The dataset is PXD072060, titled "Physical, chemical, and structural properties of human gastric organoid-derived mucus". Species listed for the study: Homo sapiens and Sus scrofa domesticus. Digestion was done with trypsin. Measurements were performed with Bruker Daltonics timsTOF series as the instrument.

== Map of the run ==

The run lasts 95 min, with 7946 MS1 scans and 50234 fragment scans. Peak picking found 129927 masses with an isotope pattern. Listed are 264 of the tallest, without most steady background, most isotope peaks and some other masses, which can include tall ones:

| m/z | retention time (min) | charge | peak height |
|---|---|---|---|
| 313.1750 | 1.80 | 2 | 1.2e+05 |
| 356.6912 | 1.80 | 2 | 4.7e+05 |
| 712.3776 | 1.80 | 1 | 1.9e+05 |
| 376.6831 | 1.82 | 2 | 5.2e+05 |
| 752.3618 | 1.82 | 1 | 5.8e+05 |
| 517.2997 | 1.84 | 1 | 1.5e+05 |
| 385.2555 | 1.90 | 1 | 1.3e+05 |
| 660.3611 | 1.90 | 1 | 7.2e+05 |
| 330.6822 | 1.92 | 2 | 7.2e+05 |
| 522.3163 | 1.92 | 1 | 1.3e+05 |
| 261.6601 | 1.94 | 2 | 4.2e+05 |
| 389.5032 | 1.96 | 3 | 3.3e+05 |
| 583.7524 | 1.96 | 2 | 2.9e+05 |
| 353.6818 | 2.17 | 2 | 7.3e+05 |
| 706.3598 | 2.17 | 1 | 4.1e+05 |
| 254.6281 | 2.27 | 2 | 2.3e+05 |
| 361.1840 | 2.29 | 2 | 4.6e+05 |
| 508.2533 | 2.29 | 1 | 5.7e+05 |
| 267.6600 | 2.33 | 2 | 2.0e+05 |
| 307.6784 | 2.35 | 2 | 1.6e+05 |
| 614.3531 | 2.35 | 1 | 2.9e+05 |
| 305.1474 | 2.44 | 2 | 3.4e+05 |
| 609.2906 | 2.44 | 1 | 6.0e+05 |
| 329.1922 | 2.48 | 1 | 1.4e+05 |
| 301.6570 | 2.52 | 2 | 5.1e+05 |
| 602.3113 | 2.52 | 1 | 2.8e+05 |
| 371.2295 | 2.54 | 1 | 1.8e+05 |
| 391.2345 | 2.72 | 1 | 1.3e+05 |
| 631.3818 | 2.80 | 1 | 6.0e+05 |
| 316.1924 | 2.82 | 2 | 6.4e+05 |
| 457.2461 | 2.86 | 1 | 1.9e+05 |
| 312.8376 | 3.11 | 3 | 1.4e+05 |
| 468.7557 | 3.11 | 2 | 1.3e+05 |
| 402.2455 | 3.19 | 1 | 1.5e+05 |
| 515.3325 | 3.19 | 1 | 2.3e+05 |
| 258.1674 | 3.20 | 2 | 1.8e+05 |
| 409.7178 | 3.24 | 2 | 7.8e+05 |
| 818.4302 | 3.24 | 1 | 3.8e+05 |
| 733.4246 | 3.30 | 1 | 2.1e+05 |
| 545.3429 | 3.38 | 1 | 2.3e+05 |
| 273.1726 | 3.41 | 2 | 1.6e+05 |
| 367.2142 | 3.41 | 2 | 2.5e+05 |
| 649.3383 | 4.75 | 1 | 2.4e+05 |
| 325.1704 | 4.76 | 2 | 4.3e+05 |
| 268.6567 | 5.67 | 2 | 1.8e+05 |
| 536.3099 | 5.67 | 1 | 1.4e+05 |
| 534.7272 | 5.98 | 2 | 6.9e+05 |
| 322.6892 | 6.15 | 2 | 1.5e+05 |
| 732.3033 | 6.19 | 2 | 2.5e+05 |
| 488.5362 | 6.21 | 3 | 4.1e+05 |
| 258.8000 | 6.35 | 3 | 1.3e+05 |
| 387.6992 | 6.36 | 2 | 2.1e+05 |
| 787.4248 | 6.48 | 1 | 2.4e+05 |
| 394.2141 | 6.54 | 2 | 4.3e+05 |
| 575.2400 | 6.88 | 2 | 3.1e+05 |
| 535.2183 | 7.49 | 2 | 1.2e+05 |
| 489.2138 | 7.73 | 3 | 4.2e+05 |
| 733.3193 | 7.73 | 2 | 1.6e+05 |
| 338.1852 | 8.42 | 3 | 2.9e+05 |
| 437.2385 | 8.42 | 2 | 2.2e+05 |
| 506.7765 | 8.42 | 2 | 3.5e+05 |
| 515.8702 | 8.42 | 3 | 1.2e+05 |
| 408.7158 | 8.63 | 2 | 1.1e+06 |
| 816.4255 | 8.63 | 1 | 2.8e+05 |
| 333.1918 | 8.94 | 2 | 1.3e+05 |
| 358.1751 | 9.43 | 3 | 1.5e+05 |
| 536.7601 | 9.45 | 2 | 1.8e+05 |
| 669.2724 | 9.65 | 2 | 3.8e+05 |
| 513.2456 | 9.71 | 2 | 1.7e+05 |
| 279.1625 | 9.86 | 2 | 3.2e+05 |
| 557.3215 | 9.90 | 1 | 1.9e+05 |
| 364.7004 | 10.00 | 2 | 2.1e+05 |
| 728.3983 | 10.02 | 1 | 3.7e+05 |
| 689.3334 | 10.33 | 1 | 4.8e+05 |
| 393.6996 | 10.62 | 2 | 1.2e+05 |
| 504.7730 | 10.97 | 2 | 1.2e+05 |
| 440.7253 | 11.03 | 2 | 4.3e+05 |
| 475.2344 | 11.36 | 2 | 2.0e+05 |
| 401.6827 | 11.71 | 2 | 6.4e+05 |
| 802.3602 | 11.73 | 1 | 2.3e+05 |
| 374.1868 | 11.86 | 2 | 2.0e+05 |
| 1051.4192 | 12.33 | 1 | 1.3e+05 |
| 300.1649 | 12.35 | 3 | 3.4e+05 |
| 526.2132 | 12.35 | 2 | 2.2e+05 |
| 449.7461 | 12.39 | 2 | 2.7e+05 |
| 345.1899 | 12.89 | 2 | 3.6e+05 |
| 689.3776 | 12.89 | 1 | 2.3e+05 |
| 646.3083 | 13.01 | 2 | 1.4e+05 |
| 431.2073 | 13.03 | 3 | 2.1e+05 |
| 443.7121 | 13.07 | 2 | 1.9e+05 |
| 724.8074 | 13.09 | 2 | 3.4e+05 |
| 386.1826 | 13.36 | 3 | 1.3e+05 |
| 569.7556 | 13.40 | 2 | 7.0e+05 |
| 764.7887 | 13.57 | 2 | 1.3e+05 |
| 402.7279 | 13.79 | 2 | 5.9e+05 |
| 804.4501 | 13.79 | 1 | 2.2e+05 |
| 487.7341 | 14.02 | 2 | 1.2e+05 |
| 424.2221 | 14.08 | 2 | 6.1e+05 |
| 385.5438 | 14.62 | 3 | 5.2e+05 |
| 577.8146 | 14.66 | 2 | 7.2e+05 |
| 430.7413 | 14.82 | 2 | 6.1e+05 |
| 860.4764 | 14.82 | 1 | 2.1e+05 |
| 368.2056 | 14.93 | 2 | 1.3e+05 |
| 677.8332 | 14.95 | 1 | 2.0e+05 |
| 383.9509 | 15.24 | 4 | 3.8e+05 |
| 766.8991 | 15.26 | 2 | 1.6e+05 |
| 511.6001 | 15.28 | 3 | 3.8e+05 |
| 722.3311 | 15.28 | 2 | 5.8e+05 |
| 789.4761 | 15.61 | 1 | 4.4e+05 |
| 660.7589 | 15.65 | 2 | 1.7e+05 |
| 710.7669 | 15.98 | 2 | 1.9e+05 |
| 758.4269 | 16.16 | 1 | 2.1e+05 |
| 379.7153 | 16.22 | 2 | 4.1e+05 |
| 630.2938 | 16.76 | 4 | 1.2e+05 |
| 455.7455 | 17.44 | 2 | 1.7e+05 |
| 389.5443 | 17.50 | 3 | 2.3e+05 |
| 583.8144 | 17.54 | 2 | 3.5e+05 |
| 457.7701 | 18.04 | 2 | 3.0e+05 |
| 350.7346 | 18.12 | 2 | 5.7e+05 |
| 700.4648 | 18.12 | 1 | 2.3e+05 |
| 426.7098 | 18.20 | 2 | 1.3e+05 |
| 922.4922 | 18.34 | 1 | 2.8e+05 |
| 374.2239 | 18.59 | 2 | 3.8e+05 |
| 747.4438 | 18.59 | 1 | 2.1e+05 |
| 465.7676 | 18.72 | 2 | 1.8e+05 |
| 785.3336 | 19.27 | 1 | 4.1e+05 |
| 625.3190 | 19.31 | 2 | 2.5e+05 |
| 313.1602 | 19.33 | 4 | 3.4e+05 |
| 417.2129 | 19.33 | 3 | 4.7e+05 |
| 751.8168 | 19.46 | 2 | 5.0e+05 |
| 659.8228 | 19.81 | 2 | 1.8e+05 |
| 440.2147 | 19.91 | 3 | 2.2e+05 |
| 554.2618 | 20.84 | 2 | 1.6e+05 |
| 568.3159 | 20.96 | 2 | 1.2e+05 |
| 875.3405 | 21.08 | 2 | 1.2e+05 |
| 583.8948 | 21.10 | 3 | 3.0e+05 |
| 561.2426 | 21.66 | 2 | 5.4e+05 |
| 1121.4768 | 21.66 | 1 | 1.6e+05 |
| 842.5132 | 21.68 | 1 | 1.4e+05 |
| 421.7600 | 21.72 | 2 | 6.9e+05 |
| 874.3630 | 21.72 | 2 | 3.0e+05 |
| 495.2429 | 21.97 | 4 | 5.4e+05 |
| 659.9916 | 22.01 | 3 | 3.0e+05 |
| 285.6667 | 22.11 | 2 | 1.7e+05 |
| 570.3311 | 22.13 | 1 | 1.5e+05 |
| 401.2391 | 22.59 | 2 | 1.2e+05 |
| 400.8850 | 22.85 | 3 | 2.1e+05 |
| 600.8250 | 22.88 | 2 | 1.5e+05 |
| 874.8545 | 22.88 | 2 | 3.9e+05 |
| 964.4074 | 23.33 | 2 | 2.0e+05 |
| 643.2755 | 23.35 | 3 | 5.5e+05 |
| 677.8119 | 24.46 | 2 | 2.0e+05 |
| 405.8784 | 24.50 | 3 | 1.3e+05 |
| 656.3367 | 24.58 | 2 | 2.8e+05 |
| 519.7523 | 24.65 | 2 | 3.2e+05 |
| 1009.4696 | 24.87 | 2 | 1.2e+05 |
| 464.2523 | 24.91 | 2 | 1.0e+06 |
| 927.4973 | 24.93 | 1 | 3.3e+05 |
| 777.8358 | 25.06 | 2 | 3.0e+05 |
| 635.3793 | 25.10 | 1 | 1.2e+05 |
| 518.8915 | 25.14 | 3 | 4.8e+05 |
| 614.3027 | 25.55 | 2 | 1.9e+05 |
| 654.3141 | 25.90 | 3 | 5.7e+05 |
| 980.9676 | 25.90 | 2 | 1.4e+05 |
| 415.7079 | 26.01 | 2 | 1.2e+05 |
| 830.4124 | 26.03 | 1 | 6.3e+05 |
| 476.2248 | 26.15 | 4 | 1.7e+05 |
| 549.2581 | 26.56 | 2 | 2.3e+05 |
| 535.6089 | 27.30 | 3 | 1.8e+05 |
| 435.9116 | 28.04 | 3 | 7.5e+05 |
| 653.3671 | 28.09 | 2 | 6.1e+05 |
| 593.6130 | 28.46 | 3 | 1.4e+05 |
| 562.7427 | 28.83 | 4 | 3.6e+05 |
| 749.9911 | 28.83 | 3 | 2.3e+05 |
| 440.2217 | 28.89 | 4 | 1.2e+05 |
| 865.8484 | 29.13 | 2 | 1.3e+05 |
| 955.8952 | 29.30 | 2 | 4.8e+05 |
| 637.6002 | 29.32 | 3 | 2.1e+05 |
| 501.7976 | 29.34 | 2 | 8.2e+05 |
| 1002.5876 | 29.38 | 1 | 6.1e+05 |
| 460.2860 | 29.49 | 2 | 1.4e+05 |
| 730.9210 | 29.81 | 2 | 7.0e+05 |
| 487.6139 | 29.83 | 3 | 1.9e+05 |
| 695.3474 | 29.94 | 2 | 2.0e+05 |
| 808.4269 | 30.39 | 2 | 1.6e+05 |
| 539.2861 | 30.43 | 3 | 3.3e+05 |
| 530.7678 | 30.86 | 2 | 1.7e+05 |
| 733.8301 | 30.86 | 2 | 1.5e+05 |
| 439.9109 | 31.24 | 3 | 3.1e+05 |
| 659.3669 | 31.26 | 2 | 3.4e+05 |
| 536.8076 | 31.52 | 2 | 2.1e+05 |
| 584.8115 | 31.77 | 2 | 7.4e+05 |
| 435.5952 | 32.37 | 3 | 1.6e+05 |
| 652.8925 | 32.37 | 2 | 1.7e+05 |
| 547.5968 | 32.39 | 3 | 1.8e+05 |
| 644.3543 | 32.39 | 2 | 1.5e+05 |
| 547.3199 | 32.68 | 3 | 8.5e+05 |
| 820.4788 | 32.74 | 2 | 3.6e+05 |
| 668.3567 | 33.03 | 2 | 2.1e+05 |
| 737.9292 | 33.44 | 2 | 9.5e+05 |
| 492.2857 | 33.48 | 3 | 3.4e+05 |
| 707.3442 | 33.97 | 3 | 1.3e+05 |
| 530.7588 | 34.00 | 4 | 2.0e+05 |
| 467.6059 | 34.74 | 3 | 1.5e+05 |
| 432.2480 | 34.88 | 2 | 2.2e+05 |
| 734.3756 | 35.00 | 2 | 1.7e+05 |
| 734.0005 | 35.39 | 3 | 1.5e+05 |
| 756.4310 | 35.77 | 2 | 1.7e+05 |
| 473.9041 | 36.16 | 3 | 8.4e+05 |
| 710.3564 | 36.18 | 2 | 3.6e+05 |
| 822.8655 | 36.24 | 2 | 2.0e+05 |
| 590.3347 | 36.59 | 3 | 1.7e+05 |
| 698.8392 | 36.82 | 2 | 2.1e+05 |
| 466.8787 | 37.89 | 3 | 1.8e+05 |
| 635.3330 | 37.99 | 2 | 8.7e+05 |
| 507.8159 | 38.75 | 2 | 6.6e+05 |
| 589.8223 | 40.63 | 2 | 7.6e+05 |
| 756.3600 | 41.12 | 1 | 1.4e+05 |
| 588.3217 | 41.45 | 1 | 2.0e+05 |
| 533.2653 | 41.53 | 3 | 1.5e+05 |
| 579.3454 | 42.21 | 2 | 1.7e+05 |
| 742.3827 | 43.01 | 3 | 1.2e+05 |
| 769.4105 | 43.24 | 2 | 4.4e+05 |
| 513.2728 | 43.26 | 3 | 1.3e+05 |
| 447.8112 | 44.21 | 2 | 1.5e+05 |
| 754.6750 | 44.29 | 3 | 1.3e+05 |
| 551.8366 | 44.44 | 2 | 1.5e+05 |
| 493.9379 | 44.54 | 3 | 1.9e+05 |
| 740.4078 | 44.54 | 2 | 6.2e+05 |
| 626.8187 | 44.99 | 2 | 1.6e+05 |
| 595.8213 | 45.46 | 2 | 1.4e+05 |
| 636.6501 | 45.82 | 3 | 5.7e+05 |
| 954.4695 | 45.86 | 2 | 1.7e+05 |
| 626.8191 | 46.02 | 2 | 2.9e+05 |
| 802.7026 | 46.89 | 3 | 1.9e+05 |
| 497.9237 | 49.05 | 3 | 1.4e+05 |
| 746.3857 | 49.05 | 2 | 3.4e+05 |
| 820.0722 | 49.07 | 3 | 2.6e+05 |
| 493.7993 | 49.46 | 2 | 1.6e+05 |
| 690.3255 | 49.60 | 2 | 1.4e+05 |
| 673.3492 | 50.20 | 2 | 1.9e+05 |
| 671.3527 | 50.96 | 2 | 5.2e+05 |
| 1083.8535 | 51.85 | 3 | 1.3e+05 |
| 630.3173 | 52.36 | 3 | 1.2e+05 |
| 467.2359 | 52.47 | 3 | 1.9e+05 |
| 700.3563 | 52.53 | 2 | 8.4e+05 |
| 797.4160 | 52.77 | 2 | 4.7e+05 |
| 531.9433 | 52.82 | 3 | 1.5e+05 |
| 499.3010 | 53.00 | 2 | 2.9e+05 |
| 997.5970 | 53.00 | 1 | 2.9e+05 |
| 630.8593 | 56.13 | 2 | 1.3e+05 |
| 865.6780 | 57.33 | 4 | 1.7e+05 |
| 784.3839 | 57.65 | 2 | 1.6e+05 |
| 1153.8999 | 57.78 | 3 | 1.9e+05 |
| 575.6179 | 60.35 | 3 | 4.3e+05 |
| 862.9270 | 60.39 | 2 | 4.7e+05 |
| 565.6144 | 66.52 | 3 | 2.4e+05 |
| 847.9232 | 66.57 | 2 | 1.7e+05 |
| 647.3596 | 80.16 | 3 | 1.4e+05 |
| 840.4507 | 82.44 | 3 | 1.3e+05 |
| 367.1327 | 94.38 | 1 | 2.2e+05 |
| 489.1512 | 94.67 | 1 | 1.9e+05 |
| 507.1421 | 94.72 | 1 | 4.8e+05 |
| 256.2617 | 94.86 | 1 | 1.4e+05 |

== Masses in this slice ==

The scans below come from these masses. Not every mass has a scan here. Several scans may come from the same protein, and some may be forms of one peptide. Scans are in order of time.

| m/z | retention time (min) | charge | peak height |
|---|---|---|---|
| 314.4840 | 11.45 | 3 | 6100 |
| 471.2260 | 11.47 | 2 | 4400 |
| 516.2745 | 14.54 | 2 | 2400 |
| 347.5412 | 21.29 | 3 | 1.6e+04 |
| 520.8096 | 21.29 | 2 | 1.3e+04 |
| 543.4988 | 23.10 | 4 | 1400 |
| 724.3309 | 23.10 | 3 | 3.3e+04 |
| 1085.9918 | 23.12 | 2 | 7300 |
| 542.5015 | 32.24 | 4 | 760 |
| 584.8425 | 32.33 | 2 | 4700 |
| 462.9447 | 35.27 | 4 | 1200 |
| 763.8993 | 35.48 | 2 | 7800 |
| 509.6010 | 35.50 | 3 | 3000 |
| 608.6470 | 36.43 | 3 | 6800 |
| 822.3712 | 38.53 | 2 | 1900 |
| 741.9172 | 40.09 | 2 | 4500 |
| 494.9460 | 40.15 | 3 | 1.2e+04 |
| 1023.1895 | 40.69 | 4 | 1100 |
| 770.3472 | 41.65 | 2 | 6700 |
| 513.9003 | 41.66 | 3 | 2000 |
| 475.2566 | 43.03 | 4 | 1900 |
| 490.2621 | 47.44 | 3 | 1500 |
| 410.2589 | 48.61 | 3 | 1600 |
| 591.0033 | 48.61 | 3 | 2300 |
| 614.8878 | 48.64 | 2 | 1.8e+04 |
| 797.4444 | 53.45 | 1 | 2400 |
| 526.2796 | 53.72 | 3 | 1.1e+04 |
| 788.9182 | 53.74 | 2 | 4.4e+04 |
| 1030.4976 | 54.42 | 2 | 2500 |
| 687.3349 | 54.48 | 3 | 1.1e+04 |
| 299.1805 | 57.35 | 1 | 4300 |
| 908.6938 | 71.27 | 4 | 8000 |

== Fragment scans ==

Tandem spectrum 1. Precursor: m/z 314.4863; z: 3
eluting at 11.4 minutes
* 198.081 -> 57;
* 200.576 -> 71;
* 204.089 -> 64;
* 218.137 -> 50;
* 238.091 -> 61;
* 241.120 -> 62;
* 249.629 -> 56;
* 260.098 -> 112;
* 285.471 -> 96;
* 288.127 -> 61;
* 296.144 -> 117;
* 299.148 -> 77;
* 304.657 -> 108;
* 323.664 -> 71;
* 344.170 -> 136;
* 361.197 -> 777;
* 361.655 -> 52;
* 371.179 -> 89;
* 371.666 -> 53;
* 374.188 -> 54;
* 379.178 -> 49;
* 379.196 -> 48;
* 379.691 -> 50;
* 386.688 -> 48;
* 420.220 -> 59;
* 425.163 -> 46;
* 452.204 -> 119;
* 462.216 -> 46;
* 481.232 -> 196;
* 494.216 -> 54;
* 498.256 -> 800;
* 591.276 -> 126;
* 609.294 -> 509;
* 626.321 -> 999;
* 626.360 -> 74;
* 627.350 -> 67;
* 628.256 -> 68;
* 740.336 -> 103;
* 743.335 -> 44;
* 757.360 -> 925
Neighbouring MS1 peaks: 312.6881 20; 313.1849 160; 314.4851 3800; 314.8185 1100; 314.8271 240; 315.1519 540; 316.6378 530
Fragment matches: y2+ at 361.197; y3+ at 498.256; y3++ at 249.629; y4+ at 626.321; y5+ at 757.360; y5++ at 379.178; y6+++ at 285.471; y2-NH3+ at 344.170; y3-NH3+ at 481.232; y3-NH3++ at 241.120; y4-NH3+ at 609.294; y5-NH3+ at 740.336; internal-QHW at 452.204; internal-PMQH at 494.216
Candidates: {"SPMQHWR": "very likely, 95%"}
Protein: Intelectin-1 (ITLN1, Q8WWA0) (or a close relative)

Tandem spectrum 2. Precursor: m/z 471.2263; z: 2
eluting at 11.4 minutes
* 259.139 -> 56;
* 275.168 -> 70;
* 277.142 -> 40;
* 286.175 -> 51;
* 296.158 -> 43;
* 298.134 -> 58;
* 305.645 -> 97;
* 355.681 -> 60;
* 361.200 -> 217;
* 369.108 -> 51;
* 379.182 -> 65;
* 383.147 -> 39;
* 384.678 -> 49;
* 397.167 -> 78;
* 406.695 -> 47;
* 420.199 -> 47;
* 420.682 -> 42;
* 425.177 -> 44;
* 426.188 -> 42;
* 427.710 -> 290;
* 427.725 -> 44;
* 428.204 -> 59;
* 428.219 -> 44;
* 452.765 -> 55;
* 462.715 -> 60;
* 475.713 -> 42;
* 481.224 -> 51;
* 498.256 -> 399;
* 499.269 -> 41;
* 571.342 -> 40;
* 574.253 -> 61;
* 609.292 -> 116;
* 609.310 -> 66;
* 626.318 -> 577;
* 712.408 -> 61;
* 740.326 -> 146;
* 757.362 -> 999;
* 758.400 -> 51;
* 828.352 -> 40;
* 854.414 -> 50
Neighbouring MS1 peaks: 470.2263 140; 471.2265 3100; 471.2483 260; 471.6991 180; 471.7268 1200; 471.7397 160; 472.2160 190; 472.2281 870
The same neutral mass as scan 1, in a different charge state and at about the same time. Recurring here: scan 1's y2+, y3+, y4+, y5+ and y5++.
Fragment matches: y2+ at 361.200; y3+ at 498.256; y4+ at 626.318; y5+ at 757.362; y5++ at 379.182; y6+ at 854.414; y6++ at 427.710; y4-NH3+ at 609.292; y5-NH3+ at 740.326; b4-H2O+ at 426.188; prec-NH3++ at 462.715; internal-MQH at 397.167
Candidates: {"SPMQHWR": "near certain, 98%"}
Protein: Intelectin-1 (ITLN1, Q8WWA0) (or a close relative)

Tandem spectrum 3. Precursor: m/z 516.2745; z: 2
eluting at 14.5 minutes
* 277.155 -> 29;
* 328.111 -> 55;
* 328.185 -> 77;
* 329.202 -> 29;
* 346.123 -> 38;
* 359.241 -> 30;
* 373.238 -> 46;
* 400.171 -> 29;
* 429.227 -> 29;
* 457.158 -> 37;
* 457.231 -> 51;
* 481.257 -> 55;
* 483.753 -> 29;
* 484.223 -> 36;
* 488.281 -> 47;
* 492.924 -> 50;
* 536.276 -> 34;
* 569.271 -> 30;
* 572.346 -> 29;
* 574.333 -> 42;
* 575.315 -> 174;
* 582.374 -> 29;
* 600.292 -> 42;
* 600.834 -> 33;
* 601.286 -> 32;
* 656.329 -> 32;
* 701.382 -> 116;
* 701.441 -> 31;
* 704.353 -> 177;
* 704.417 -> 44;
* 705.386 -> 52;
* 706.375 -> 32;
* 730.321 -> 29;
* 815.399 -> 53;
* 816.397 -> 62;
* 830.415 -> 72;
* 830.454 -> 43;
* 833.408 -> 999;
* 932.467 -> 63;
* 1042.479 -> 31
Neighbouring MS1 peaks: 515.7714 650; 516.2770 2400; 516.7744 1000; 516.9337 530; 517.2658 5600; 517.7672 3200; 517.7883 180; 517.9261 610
Fragment matches: y3+ at 359.241; y4+ at 488.281; y5+ at 575.315; y6+ at 704.353; y7+ at 833.408; y8+ at 932.467; b3+ at 328.185; b4+ at 457.231; y7-H2O+ at 815.399; internal-EES-H2O at 328.111; internal-EES at 346.123
Candidates: {"VVEESELAR": "near certain, 99%"}
Protein: Complement component C9 (C9, P02748)

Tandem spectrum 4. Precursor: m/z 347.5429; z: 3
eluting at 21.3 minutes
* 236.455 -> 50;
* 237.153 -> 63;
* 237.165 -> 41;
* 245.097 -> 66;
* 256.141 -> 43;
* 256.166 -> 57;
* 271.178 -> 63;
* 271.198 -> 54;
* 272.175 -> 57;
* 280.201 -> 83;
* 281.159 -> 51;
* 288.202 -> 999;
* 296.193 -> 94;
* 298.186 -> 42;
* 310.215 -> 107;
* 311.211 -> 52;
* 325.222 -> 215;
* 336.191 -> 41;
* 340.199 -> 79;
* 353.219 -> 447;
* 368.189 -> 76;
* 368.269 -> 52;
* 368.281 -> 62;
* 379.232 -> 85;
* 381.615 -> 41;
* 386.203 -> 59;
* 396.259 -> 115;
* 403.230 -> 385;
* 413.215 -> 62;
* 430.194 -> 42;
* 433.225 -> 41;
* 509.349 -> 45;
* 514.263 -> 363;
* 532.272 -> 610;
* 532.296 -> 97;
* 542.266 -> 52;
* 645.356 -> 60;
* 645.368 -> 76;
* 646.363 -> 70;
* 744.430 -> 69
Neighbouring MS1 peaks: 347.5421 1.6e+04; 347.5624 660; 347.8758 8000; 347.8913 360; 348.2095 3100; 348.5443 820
Fragment matches: y2+ at 288.202; y3+ at 403.230; y4+ at 532.272; y5+ at 645.356; y6+ at 744.430; b4+ at 396.259; b5+ at 509.349; y2-NH3+ at 271.178; y3-NH3+ at 386.203; y4-H2O+ at 514.263; b4-NH3+ at 379.232; internal-PVL at 310.215; internal-KPV at 325.222
Candidates: {"AKPVLEDLR": "near certain, 99%"}
Protein: Apolipoprotein A-I (APOA1, P15497, Bos taurus), a common contaminant

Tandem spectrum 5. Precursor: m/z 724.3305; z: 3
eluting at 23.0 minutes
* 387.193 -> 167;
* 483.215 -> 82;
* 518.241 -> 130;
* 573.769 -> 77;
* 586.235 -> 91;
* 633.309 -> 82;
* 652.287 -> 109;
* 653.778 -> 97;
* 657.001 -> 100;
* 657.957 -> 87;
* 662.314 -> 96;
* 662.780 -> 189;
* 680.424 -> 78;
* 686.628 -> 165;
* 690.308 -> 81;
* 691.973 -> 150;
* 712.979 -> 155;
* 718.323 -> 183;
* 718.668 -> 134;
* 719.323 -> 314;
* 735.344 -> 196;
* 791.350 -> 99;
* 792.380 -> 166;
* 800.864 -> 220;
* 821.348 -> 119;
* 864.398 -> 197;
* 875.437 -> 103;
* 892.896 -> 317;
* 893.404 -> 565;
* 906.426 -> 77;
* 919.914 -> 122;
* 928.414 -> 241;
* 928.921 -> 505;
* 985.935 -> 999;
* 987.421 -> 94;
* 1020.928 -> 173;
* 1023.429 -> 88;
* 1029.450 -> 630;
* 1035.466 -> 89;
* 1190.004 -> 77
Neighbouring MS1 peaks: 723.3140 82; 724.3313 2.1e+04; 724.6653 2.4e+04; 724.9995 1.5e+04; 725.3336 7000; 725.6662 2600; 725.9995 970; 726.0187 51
Fragment matches: y7+ at 792.380; y10+ at 1035.466; y10++ at 518.241; y15++ at 864.398; y16++ at 892.896; y17++ at 928.414; y18++ at 985.935; y19++ at 1029.450; b4+ at 387.193; b7+ at 735.344; y12-NH3++ at 653.778; y14-H2O++ at 791.350; y17-NH3++ at 919.914; y19-NH3++ at 1020.928; prec-H2O+++ at 718.323; y16++ isotope at 893.404; y17++ isotope at 928.921
Candidates: {"LSDAGQYLC(cam)QAGDDSNSNKK": "very likely, 90%"}
Protein: Polymeric immunoglobulin receptor (PIGR, P01833)

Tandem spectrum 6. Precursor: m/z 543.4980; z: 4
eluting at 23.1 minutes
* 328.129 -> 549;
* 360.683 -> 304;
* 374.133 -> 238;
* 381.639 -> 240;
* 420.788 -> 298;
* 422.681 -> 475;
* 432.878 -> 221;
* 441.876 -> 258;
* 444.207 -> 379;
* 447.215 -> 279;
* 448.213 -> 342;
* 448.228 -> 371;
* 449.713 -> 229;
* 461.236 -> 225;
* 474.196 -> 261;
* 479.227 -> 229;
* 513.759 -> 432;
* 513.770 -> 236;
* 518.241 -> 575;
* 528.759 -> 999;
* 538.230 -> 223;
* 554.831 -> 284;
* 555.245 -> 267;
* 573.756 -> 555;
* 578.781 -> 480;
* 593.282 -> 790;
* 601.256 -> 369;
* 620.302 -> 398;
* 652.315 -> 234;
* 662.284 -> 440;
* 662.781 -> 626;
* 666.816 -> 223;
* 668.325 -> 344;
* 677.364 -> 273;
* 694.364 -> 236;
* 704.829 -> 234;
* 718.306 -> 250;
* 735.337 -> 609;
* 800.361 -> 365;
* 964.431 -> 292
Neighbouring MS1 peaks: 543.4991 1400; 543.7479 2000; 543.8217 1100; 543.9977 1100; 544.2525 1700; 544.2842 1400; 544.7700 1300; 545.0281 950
Fragment matches: y6+ at 677.364; y9+ at 964.431; y10++ at 518.241; y12++ at 662.284; y14++ at 800.361; b5+ at 444.207; b7+ at 735.337; y11-NH3++ at 573.756; b6-NH3+ at 555.245; b7-NH3+ at 718.306; y12++ isotope at 662.781
Candidates: {"LSDAGQYLC(cam)QAGDDSNSNKK": "very likely, 90%"}
Protein: Polymeric immunoglobulin receptor (PIGR, P01833)

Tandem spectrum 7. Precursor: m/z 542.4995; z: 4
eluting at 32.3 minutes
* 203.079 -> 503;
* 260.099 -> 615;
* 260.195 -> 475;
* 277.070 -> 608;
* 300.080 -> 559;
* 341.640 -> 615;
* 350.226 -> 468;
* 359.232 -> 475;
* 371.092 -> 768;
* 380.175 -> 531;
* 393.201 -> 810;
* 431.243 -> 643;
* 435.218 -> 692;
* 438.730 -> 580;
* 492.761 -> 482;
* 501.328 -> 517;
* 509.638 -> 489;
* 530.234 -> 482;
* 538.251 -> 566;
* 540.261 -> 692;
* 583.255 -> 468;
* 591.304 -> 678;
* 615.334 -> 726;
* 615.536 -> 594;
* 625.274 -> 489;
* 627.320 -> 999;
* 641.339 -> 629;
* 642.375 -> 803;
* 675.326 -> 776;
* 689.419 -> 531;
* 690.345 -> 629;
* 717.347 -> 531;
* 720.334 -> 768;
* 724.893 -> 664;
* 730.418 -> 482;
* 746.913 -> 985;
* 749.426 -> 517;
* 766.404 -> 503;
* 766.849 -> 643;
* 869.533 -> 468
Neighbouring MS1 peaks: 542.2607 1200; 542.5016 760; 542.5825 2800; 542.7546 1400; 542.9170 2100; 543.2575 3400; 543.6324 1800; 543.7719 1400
Fragment matches: nothing assigned
Candidates: none found

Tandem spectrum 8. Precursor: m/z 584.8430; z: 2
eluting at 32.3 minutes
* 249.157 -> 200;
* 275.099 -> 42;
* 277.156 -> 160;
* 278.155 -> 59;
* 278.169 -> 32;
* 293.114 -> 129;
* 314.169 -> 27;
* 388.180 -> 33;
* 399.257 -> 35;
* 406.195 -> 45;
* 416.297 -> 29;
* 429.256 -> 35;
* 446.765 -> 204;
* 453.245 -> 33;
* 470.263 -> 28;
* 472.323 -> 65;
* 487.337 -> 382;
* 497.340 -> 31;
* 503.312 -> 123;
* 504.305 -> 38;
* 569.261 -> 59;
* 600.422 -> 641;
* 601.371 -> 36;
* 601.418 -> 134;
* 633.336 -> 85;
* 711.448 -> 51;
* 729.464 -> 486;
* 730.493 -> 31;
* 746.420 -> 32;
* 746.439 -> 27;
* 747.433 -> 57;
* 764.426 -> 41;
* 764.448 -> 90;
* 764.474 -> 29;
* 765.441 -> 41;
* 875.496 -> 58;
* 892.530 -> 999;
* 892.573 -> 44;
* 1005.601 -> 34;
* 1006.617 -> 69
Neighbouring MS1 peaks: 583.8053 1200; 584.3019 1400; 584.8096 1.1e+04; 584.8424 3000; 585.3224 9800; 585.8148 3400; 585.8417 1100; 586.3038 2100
Fragment matches: y4+ at 487.337; y5+ at 600.422; b4+ at 569.261; b6-CH4SO+ at 746.439
Candidates: {"HQRM(ox)LKIAR": "likely, 80%"}
Protein: Intraflagellar transport protein 81 homolog (IFT81, A0A4X1U144, Sus scrofa), if the peptide is right

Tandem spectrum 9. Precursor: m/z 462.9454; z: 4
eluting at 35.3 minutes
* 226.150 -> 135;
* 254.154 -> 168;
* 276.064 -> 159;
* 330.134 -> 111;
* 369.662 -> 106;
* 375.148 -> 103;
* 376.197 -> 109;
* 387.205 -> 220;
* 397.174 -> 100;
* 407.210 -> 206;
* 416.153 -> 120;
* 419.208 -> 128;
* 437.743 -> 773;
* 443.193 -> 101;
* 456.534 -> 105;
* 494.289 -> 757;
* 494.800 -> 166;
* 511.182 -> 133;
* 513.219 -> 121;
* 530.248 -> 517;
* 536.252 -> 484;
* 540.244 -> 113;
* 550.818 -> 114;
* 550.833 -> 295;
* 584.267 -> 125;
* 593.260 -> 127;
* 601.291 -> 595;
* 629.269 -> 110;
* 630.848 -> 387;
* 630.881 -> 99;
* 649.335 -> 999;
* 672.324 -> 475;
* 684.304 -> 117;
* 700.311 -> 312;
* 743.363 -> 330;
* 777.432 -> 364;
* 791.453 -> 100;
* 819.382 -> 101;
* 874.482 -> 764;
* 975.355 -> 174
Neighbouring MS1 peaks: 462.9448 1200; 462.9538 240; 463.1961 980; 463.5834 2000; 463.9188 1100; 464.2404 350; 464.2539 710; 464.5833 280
Fragment matches: y4+ at 530.248; y5+ at 601.291; y6+ at 672.324; y7+ at 743.363; b2+ at 276.064; b8+ at 975.355; y4-NH3+ at 513.219; y5-NH3+ at 584.267
Candidates: {"DC(cam)ASHFEQMAAASMHR": "very likely, 90%"}
Protein: Sulfhydryl oxidase 1 (QSOX1, O00391)
Apparently also in the isolation window: GAC(cam)LLPKIETMR/3 at m/z 463.58, with y4+ at 536.252; y5+ at 649.335; y6+ at 777.432; y7+ at 874.482

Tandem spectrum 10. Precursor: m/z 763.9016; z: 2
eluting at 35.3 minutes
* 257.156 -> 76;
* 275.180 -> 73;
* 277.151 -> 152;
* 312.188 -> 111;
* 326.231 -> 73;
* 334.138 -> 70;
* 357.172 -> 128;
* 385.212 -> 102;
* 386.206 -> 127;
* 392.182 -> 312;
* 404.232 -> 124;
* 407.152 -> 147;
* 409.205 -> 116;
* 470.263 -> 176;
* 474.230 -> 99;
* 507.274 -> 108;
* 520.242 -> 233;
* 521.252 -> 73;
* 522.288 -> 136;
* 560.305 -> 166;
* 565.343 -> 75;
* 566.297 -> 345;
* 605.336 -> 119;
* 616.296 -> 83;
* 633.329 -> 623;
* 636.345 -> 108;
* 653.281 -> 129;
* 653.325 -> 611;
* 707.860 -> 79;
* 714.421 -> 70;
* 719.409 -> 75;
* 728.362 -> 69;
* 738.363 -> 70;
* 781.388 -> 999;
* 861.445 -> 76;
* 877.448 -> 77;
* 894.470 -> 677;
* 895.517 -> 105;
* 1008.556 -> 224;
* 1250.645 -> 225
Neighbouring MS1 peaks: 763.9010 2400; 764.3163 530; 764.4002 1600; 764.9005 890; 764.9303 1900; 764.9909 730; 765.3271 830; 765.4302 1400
Fragment matches: y4+ at 566.297; y5+ at 653.325; y6+ at 781.388; y7+ at 894.470; y10+ at 1250.645; b2+ at 277.151; b3+ at 392.182; b4+ at 520.242; b5+ at 633.329; y3-NH3+ at 386.206; y7-NH3+ at 877.448; b5-NH3+ at 616.296; internal-DQLL at 470.263
Candidates: {"LYDQLLQSYQQK": "near certain, 99%"}
Protein: Clusterin (CLU, Q29549, Sus scrofa)

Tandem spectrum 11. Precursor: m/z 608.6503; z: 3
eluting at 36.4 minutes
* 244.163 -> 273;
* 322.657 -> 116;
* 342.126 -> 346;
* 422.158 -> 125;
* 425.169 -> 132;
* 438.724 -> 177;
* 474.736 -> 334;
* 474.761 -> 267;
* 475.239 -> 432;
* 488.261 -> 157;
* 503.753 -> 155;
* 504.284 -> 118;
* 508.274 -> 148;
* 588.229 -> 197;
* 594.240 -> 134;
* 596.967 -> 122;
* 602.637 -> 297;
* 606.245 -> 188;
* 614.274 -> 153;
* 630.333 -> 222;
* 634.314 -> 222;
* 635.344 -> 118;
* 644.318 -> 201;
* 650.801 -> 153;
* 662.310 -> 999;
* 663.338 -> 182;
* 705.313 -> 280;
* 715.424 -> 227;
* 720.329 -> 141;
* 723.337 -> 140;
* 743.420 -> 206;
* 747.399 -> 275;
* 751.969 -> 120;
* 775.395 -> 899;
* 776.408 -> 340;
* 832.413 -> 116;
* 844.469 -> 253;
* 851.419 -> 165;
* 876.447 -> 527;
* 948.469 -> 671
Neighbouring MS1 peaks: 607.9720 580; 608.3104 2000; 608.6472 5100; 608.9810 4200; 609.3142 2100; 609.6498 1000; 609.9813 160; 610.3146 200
Fragment matches: nothing assigned
Candidates: unidentified

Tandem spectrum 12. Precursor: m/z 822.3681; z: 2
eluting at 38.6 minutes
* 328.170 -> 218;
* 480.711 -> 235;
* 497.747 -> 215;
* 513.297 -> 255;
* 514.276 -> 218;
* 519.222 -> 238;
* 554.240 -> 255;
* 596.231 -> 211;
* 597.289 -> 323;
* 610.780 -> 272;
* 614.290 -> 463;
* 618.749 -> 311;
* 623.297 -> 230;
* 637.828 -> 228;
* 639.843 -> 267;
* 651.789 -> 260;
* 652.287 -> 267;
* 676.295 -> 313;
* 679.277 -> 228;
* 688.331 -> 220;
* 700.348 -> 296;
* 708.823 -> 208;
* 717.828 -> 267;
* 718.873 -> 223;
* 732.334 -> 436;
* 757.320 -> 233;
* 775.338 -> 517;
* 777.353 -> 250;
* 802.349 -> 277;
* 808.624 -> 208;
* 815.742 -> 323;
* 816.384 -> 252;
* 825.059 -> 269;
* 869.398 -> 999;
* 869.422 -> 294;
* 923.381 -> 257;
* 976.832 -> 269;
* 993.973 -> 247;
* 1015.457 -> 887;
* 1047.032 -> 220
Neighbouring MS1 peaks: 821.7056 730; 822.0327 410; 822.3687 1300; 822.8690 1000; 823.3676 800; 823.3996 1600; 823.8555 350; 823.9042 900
Fragment matches: y5+ at 614.290; y8+ at 869.398; b6+ at 775.338; b5-H2O+ at 597.289; b6-H2O+ at 757.320
Candidates: {"EIKDEC(cam)PSAFDGLY": "toss-up, 60%"}
Protein: Intelectin-1 (ITLN1, Q8WWA0), if the peptide is right

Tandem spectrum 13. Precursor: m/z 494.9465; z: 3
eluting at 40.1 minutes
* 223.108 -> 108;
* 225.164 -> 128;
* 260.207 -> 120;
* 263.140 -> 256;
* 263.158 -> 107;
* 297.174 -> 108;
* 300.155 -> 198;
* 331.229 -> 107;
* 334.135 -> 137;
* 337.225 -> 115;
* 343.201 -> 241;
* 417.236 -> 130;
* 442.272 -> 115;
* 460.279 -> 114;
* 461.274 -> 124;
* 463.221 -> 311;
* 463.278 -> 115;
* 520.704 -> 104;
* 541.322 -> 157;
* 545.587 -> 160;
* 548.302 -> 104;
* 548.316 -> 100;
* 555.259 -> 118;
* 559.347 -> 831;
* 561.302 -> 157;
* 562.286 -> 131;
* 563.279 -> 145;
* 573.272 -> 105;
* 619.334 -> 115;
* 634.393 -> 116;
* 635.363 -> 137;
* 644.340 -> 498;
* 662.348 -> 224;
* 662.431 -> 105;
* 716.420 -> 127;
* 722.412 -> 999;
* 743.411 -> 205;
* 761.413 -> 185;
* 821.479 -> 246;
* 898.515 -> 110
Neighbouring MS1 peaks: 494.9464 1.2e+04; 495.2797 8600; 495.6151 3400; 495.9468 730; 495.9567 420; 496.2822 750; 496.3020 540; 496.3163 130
Fragment matches: y3+ at 331.229; y4+ at 460.279; y5+ at 559.347; y6+ at 722.412; y7+ at 821.479; b3+ at 343.201; b5+ at 561.302; b6+ at 662.348; b7+ at 761.413; y4-H2O+ at 442.272; y11-H2O++ at 619.334; b6-H2O+ at 644.340; b7-H2O+ at 743.411; internal-VY at 263.140; internal-VEA at 300.155; internal-YVEA at 463.221
Candidates: {"VKDFATVYVEAIK": "near certain, 99%"}
Protein: Apolipoprotein A-I (APOA1, P15497, Bos taurus), a common contaminant

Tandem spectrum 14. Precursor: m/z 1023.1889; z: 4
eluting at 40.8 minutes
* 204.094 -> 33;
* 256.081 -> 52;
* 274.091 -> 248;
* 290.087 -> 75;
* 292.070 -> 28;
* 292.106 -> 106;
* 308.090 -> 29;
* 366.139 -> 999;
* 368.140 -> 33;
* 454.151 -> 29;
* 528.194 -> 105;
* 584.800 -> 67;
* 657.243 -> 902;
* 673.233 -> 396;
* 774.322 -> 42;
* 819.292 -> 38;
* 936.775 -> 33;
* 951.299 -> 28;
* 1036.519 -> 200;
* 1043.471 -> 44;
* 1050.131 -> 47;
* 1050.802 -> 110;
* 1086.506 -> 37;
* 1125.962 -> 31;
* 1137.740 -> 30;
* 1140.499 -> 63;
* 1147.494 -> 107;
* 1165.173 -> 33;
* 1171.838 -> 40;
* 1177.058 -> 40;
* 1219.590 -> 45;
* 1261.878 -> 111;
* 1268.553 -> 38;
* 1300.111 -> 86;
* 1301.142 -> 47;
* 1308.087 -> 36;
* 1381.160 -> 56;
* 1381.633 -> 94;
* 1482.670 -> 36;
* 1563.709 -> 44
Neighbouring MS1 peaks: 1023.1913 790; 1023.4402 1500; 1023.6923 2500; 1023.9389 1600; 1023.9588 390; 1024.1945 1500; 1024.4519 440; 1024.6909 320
Fragment matches: nothing assigned
Candidates: no confident match

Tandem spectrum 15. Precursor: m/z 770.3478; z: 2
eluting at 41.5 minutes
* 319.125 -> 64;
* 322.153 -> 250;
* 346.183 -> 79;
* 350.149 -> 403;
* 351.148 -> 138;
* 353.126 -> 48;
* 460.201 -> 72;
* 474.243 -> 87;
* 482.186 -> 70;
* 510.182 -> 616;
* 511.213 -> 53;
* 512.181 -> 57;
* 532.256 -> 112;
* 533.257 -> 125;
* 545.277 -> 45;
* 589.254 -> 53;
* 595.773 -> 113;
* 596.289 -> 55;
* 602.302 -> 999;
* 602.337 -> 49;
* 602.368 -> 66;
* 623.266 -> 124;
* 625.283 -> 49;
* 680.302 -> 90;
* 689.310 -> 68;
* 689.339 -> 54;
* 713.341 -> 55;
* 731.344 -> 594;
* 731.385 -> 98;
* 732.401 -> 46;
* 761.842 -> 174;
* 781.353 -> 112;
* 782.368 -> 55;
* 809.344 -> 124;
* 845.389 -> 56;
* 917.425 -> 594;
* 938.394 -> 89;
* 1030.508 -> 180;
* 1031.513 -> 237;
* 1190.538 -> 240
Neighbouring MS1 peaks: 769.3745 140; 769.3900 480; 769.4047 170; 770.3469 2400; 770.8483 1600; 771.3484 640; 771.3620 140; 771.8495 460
Fragment matches: y3+ at 346.183; y4+ at 474.243; y5+ at 545.277; y6+ at 602.302; y7+ at 731.344; y8+ at 917.425; y9+ at 1030.508; y10+ at 1190.538; y10++ at 595.773; b2+ at 350.149; b3+ at 510.182; b4+ at 623.266; b5+ at 809.344; b6+ at 938.394; y11-NH3++ at 680.302; a2+ at 322.153; a3+ at 482.186; a5+ at 781.353; internal-WC(cam)L at 460.201
Candidates: {"YWC(cam)LWEGAQNGR": "near certain, 99%"}
Protein: Polymeric immunoglobulin receptor (PIGR, P01833)

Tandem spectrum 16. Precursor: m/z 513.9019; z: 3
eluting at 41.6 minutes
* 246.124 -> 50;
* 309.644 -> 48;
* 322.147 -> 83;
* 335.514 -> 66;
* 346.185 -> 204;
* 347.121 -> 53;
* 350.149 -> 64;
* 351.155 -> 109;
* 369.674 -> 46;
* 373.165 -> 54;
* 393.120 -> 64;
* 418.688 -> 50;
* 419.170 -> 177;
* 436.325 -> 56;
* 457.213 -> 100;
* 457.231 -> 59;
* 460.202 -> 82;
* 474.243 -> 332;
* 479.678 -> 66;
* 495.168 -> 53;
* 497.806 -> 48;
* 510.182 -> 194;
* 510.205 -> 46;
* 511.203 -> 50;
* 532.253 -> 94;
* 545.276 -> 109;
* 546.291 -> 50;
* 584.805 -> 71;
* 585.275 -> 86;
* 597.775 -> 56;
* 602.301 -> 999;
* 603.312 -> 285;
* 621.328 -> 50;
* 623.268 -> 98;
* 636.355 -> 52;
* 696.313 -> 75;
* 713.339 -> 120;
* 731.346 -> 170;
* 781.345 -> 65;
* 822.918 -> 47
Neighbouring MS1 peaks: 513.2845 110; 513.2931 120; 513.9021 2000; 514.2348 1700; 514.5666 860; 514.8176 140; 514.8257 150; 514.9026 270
Same neutral mass as scan 15, in a different charge state and at about the same time. Shared peaks include that scan's b2+, b3+, b4+, y3+, y4+, y5+, y6+ and y7+.
Fragment matches: y3+ at 346.185; y4+ at 474.243; y5+ at 545.276; y6+ at 602.301; y7+ at 731.346; b2+ at 350.149; b3+ at 510.182; b4+ at 623.268; y4-NH3+ at 457.213; y6-NH3+ at 585.275; y7-H2O+ at 713.339; internal-WC(cam) at 347.121; internal-WC(cam)L at 460.202
Candidates: {"YWC(cam)LWEGAQNGR": "near certain, 99%"}
Protein: Polymeric immunoglobulin receptor (PIGR, P01833)

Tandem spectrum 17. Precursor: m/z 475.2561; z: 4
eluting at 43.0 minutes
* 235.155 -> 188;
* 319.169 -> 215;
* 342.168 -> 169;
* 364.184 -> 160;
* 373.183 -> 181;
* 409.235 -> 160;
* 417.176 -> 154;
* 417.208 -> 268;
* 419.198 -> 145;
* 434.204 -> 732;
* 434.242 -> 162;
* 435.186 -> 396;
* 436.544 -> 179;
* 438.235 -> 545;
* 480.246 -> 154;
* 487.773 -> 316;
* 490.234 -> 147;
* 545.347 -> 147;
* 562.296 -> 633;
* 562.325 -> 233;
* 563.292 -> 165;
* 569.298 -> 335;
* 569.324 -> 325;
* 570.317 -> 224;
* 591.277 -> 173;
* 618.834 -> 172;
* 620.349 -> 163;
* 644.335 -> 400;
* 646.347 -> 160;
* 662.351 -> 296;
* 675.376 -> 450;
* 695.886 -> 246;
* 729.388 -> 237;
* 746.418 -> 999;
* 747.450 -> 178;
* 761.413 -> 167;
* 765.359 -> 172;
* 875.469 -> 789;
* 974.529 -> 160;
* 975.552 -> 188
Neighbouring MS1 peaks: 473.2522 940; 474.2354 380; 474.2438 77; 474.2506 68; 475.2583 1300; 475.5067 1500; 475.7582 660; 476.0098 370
Against scan 13, the neutral mass is about 415.18 Da heavier. Recurring here: that scan's b6+ and b7+. Moved by the same mass: scan 13's y3+ to 746.418 (y7+ here), y4+ to 875.469 (y8+ here), y5+ to 974.529 (y9+ here).
Fragment matches: y3+ at 319.169; y4+ at 434.204; y5+ at 562.296; y6+ at 675.376; y7+ at 746.418; y8+ at 875.469; y8++ at 438.235; y9+ at 974.529; y9++ at 487.773; y10++ at 569.298; y11++ at 618.834; b6+ at 662.351; b7+ at 761.413; y4-NH3+ at 417.176; y7-NH3+ at 729.388; b6-H2O+ at 644.335; internal-TVY at 364.184; internal-DFAT at 435.186
Candidates: {"VKDFATVYVEAIKDSGR": "near certain, 99%"}
Protein: Apolipoprotein A-I (APOA1, P15497, Bos taurus), a common contaminant

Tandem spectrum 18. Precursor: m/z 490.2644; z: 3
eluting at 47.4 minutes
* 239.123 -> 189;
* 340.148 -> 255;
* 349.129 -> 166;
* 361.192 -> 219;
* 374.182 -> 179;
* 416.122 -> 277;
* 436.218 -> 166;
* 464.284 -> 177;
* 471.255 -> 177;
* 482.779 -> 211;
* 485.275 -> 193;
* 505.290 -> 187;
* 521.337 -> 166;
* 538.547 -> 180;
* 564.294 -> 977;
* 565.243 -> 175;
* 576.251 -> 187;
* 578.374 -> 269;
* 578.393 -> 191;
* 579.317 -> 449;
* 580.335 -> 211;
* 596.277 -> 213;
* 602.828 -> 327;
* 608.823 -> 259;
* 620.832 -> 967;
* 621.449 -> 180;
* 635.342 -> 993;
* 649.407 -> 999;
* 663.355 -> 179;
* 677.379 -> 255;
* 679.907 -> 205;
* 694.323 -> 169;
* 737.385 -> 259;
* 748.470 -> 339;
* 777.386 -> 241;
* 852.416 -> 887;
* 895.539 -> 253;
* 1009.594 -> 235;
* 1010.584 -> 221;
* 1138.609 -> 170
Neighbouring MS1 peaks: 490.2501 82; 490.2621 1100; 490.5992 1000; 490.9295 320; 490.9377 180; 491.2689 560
Fragment matches: y4+ at 464.284; y5+ at 579.317; y7+ at 737.385; y8+ at 852.416; y10++ at 564.294; y11++ at 620.832; y12++ at 677.379
Candidates: {"DLLFKDSADGFLK": "very likely, 90%"}
Protein: Serotransferrin (TF, Q29443, Bos taurus), a common contaminant

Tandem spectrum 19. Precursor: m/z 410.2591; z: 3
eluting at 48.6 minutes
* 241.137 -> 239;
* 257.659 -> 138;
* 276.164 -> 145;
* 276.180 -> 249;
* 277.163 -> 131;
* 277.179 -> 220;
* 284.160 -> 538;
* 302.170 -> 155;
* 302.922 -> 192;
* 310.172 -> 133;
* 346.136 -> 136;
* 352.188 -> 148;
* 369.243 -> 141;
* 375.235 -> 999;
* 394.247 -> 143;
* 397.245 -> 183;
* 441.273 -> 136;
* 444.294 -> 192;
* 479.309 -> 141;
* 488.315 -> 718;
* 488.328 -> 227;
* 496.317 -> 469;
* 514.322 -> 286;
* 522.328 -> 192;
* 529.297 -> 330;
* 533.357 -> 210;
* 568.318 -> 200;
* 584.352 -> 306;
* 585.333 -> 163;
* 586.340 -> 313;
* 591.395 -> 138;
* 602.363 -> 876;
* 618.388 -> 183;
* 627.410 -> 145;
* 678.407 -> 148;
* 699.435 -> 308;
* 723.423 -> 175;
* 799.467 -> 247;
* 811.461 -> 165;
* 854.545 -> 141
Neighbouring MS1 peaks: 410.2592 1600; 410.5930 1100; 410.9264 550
Fragment matches: y2+ at 276.164; y3+ at 375.235; y4+ at 488.315; y5+ at 602.363; b5+ at 514.322; b6+ at 627.410; b8+ at 854.545; y5-H2O+ at 584.352; y5-NH3+ at 585.333; y7-NH3+ at 799.467; b5-H2O+ at 496.317; internal-SLT-H2O at 284.160; internal-SLT at 302.170
Candidates: {"LVSLTLNLVTR": "near certain, 99%"}
Protein: Polymeric immunoglobulin receptor (PIGR, P01833)

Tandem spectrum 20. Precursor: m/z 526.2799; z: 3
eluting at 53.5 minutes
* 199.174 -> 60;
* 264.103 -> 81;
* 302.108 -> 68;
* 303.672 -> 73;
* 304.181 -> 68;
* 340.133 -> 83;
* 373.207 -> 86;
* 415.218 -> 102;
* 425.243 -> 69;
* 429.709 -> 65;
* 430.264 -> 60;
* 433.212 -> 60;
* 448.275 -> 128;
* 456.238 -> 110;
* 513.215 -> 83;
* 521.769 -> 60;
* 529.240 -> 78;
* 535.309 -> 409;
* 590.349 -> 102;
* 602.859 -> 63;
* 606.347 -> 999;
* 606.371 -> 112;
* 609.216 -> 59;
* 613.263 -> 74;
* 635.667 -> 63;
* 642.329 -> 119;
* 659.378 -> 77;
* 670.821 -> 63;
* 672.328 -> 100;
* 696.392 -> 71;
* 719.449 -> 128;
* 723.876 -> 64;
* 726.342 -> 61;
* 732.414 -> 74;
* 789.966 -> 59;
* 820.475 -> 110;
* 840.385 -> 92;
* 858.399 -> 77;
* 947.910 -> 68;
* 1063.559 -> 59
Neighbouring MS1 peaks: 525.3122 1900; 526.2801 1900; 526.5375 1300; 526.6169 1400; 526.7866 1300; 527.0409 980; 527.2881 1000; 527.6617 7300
Fragment matches: y4+ at 448.275; y5+ at 535.309; y6+ at 606.347; y6++ at 303.672; y8+ at 820.475; b4+ at 456.238; b5+ at 642.329; b7+ at 858.399; y4-H2O+ at 430.264; b7-H2O+ at 840.385; internal-TLAS at 373.207; internal-LDNW at 529.240
Candidates: {"LLDNWDTLASTLSK": "near certain, 99%"}
Protein: Apolipoprotein A-I (APOA1, P15497, Bos taurus), a common contaminant

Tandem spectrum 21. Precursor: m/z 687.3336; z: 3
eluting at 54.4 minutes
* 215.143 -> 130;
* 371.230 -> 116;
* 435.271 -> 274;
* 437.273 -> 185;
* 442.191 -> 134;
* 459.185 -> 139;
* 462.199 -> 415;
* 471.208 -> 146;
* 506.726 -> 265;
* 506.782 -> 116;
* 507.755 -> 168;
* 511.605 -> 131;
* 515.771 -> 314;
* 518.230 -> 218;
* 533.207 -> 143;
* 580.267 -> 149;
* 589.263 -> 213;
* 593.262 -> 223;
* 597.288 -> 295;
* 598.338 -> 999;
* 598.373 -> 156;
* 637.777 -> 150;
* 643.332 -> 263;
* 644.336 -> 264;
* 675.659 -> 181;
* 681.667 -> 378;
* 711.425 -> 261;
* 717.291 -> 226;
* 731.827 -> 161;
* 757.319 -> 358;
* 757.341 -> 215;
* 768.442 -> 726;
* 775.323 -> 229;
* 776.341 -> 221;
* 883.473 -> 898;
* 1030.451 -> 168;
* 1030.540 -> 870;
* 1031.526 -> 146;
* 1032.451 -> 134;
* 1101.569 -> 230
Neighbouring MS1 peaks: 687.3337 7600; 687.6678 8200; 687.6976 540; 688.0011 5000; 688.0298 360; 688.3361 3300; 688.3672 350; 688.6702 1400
Fragment matches: y3+ at 435.271; y4+ at 598.338; y5+ at 711.425; y6+ at 768.442; y7+ at 883.473; y8+ at 1030.540; y8++ at 515.771; y9+ at 1101.569; y11++ at 643.332; b3+ at 371.230; b6+ at 775.323; b9+ at 1030.451; b10++ at 589.263; b13++ at 731.827; b5-H2O+ at 597.288; b6-H2O+ at 757.319; b8-H2O++ at 471.208; b9-H2O++ at 506.726; b10-H2O++ at 580.267; b11-H2O++ at 637.777; a2+ at 215.143; prec-NH3+++ at 681.667
Candidates: {"EIKDEC(cam)PSAFDGLYFLR": "near certain, 99%"}
Protein: Intelectin-1 (ITLN1, Q8WWA0)

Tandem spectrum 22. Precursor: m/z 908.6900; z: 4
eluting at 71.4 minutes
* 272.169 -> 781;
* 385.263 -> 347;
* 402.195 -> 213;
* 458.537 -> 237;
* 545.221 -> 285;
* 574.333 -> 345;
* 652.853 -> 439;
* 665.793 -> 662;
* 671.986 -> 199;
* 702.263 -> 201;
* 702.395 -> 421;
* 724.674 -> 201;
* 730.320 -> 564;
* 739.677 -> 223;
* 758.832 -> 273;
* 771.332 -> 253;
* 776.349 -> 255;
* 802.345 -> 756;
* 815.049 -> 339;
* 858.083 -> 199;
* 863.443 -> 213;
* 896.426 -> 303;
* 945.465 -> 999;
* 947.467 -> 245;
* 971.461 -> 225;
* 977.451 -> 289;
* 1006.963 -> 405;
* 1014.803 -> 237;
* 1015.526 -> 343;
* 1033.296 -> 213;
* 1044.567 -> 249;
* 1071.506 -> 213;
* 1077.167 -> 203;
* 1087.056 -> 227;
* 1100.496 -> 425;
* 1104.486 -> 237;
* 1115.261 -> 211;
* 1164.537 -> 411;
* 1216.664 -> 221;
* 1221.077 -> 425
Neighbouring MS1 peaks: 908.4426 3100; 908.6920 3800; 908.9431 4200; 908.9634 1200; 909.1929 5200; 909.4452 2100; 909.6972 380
Fragment matches: y2+ at 272.169; y3+ at 385.263; y8+ at 945.465; y11++ at 652.853; b10++ at 545.221; b12++ at 665.793; b13++ at 730.320; b14++ at 758.832; b15++ at 802.345; b19++ at 1006.963; b7-H2O+ at 771.332
Candidates: {"YLC(cam)GAHSDGQLQEGSPIQAWQLFVNEESTIPR isolated at M+1": "toss-up, 40%", "YLC(cam)GAHSDGQLQEGSPIQAWQ(deam)LFVNEESTIPR": "long shot, 35%", "YLC(cam)GAHSDGQLQEGSPIQ(deam)AWQLFVNEESTIPR": "long shot, 10%"}
Protein: Polymeric immunoglobulin receptor (PIGR, P01833)

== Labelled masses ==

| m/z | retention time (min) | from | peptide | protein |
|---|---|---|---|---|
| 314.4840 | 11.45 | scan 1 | SPMQHWR | ITLN1 (or a close relative) |
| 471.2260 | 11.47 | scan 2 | SPMQHWR | ITLN1 (or a close relative) |
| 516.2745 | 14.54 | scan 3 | VVEESELAR | C9 |
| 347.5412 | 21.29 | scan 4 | AKPVLEDLR | APOA1 of Bos taurus, a contaminant |
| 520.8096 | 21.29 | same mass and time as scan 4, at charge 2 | AKPVLEDLR | APOA1 of Bos taurus, a contaminant |
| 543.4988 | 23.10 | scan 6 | LSDAGQYLC(cam)QAGDDSNSNKK | PIGR |
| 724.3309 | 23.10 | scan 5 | LSDAGQYLC(cam)QAGDDSNSNKK | PIGR |
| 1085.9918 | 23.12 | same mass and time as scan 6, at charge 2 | LSDAGQYLC(cam)QAGDDSNSNKK | PIGR |
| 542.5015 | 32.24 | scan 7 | unassigned | - |
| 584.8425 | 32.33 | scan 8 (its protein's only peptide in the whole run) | HQRM(ox)LKIAR (uncertain) | IFT81, if the peptide is right (rests on one peptide) |
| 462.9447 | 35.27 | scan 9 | DC(cam)ASHFEQMAAASMHR | QSOX1 |
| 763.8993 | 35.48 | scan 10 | LYDQLLQSYQQK | CLU |
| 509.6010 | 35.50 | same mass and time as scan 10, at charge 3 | LYDQLLQSYQQK | CLU |
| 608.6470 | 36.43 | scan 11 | unassigned | - |
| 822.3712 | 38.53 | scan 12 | EIKDEC(cam)PSAFDGLY (uncertain) | ITLN1, if the peptide is right |
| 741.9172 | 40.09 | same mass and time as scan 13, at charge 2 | VKDFATVYVEAIK | APOA1 of Bos taurus, a contaminant |
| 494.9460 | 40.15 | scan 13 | VKDFATVYVEAIK | APOA1 of Bos taurus, a contaminant |
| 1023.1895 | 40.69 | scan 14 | unassigned | - |
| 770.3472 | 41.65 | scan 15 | YWC(cam)LWEGAQNGR | PIGR |
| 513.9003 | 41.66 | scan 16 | YWC(cam)LWEGAQNGR | PIGR |
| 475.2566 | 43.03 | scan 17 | VKDFATVYVEAIKDSGR | APOA1 of Bos taurus, a contaminant |
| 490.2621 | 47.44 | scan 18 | DLLFKDSADGFLK | TF of Bos taurus, a contaminant |
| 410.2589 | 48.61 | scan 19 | LVSLTLNLVTR | PIGR |
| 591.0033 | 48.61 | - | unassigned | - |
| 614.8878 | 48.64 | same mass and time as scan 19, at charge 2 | LVSLTLNLVTR | PIGR |
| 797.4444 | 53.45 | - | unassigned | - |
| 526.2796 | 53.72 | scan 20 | LLDNWDTLASTLSK | APOA1 of Bos taurus, a contaminant |
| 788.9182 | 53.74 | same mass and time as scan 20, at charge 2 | LLDNWDTLASTLSK | APOA1 of Bos taurus, a contaminant |
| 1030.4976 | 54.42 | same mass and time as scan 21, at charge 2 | EIKDEC(cam)PSAFDGLYFLR | ITLN1 |
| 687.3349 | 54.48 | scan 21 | EIKDEC(cam)PSAFDGLYFLR | ITLN1 |
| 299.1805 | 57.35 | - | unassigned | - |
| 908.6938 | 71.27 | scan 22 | YLC(cam)GAHSDGQLQEGSPIQAWQLFVNEESTIPR isolated at M+1 (modification uncertain) | PIGR |

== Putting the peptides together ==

- Scans 1, 2 and 21: 2 peptides of Intelectin-1 (ITLN1, Q8WWA0). These scans cover residues 43-59 and 156-162 of its 313 residues. 1 of the peptides could also come from a close relative. Scan 12 may belong here too.
- Scans 4, 13, 17 and 20: 4 peptides of Apolipoprotein A-I (APOA1, P15497, Bos taurus), a common contaminant. These scans cover residues 34-50, 69-82 and 229-237 of its 265 residues.
- Scans 5, 6, 15, 16, 19 and 22: 4 peptides of Polymeric immunoglobulin receptor (PIGR, P01833). These scans cover residues 212-231, 323-354, 383-394 and 526-536 of its 764 residues.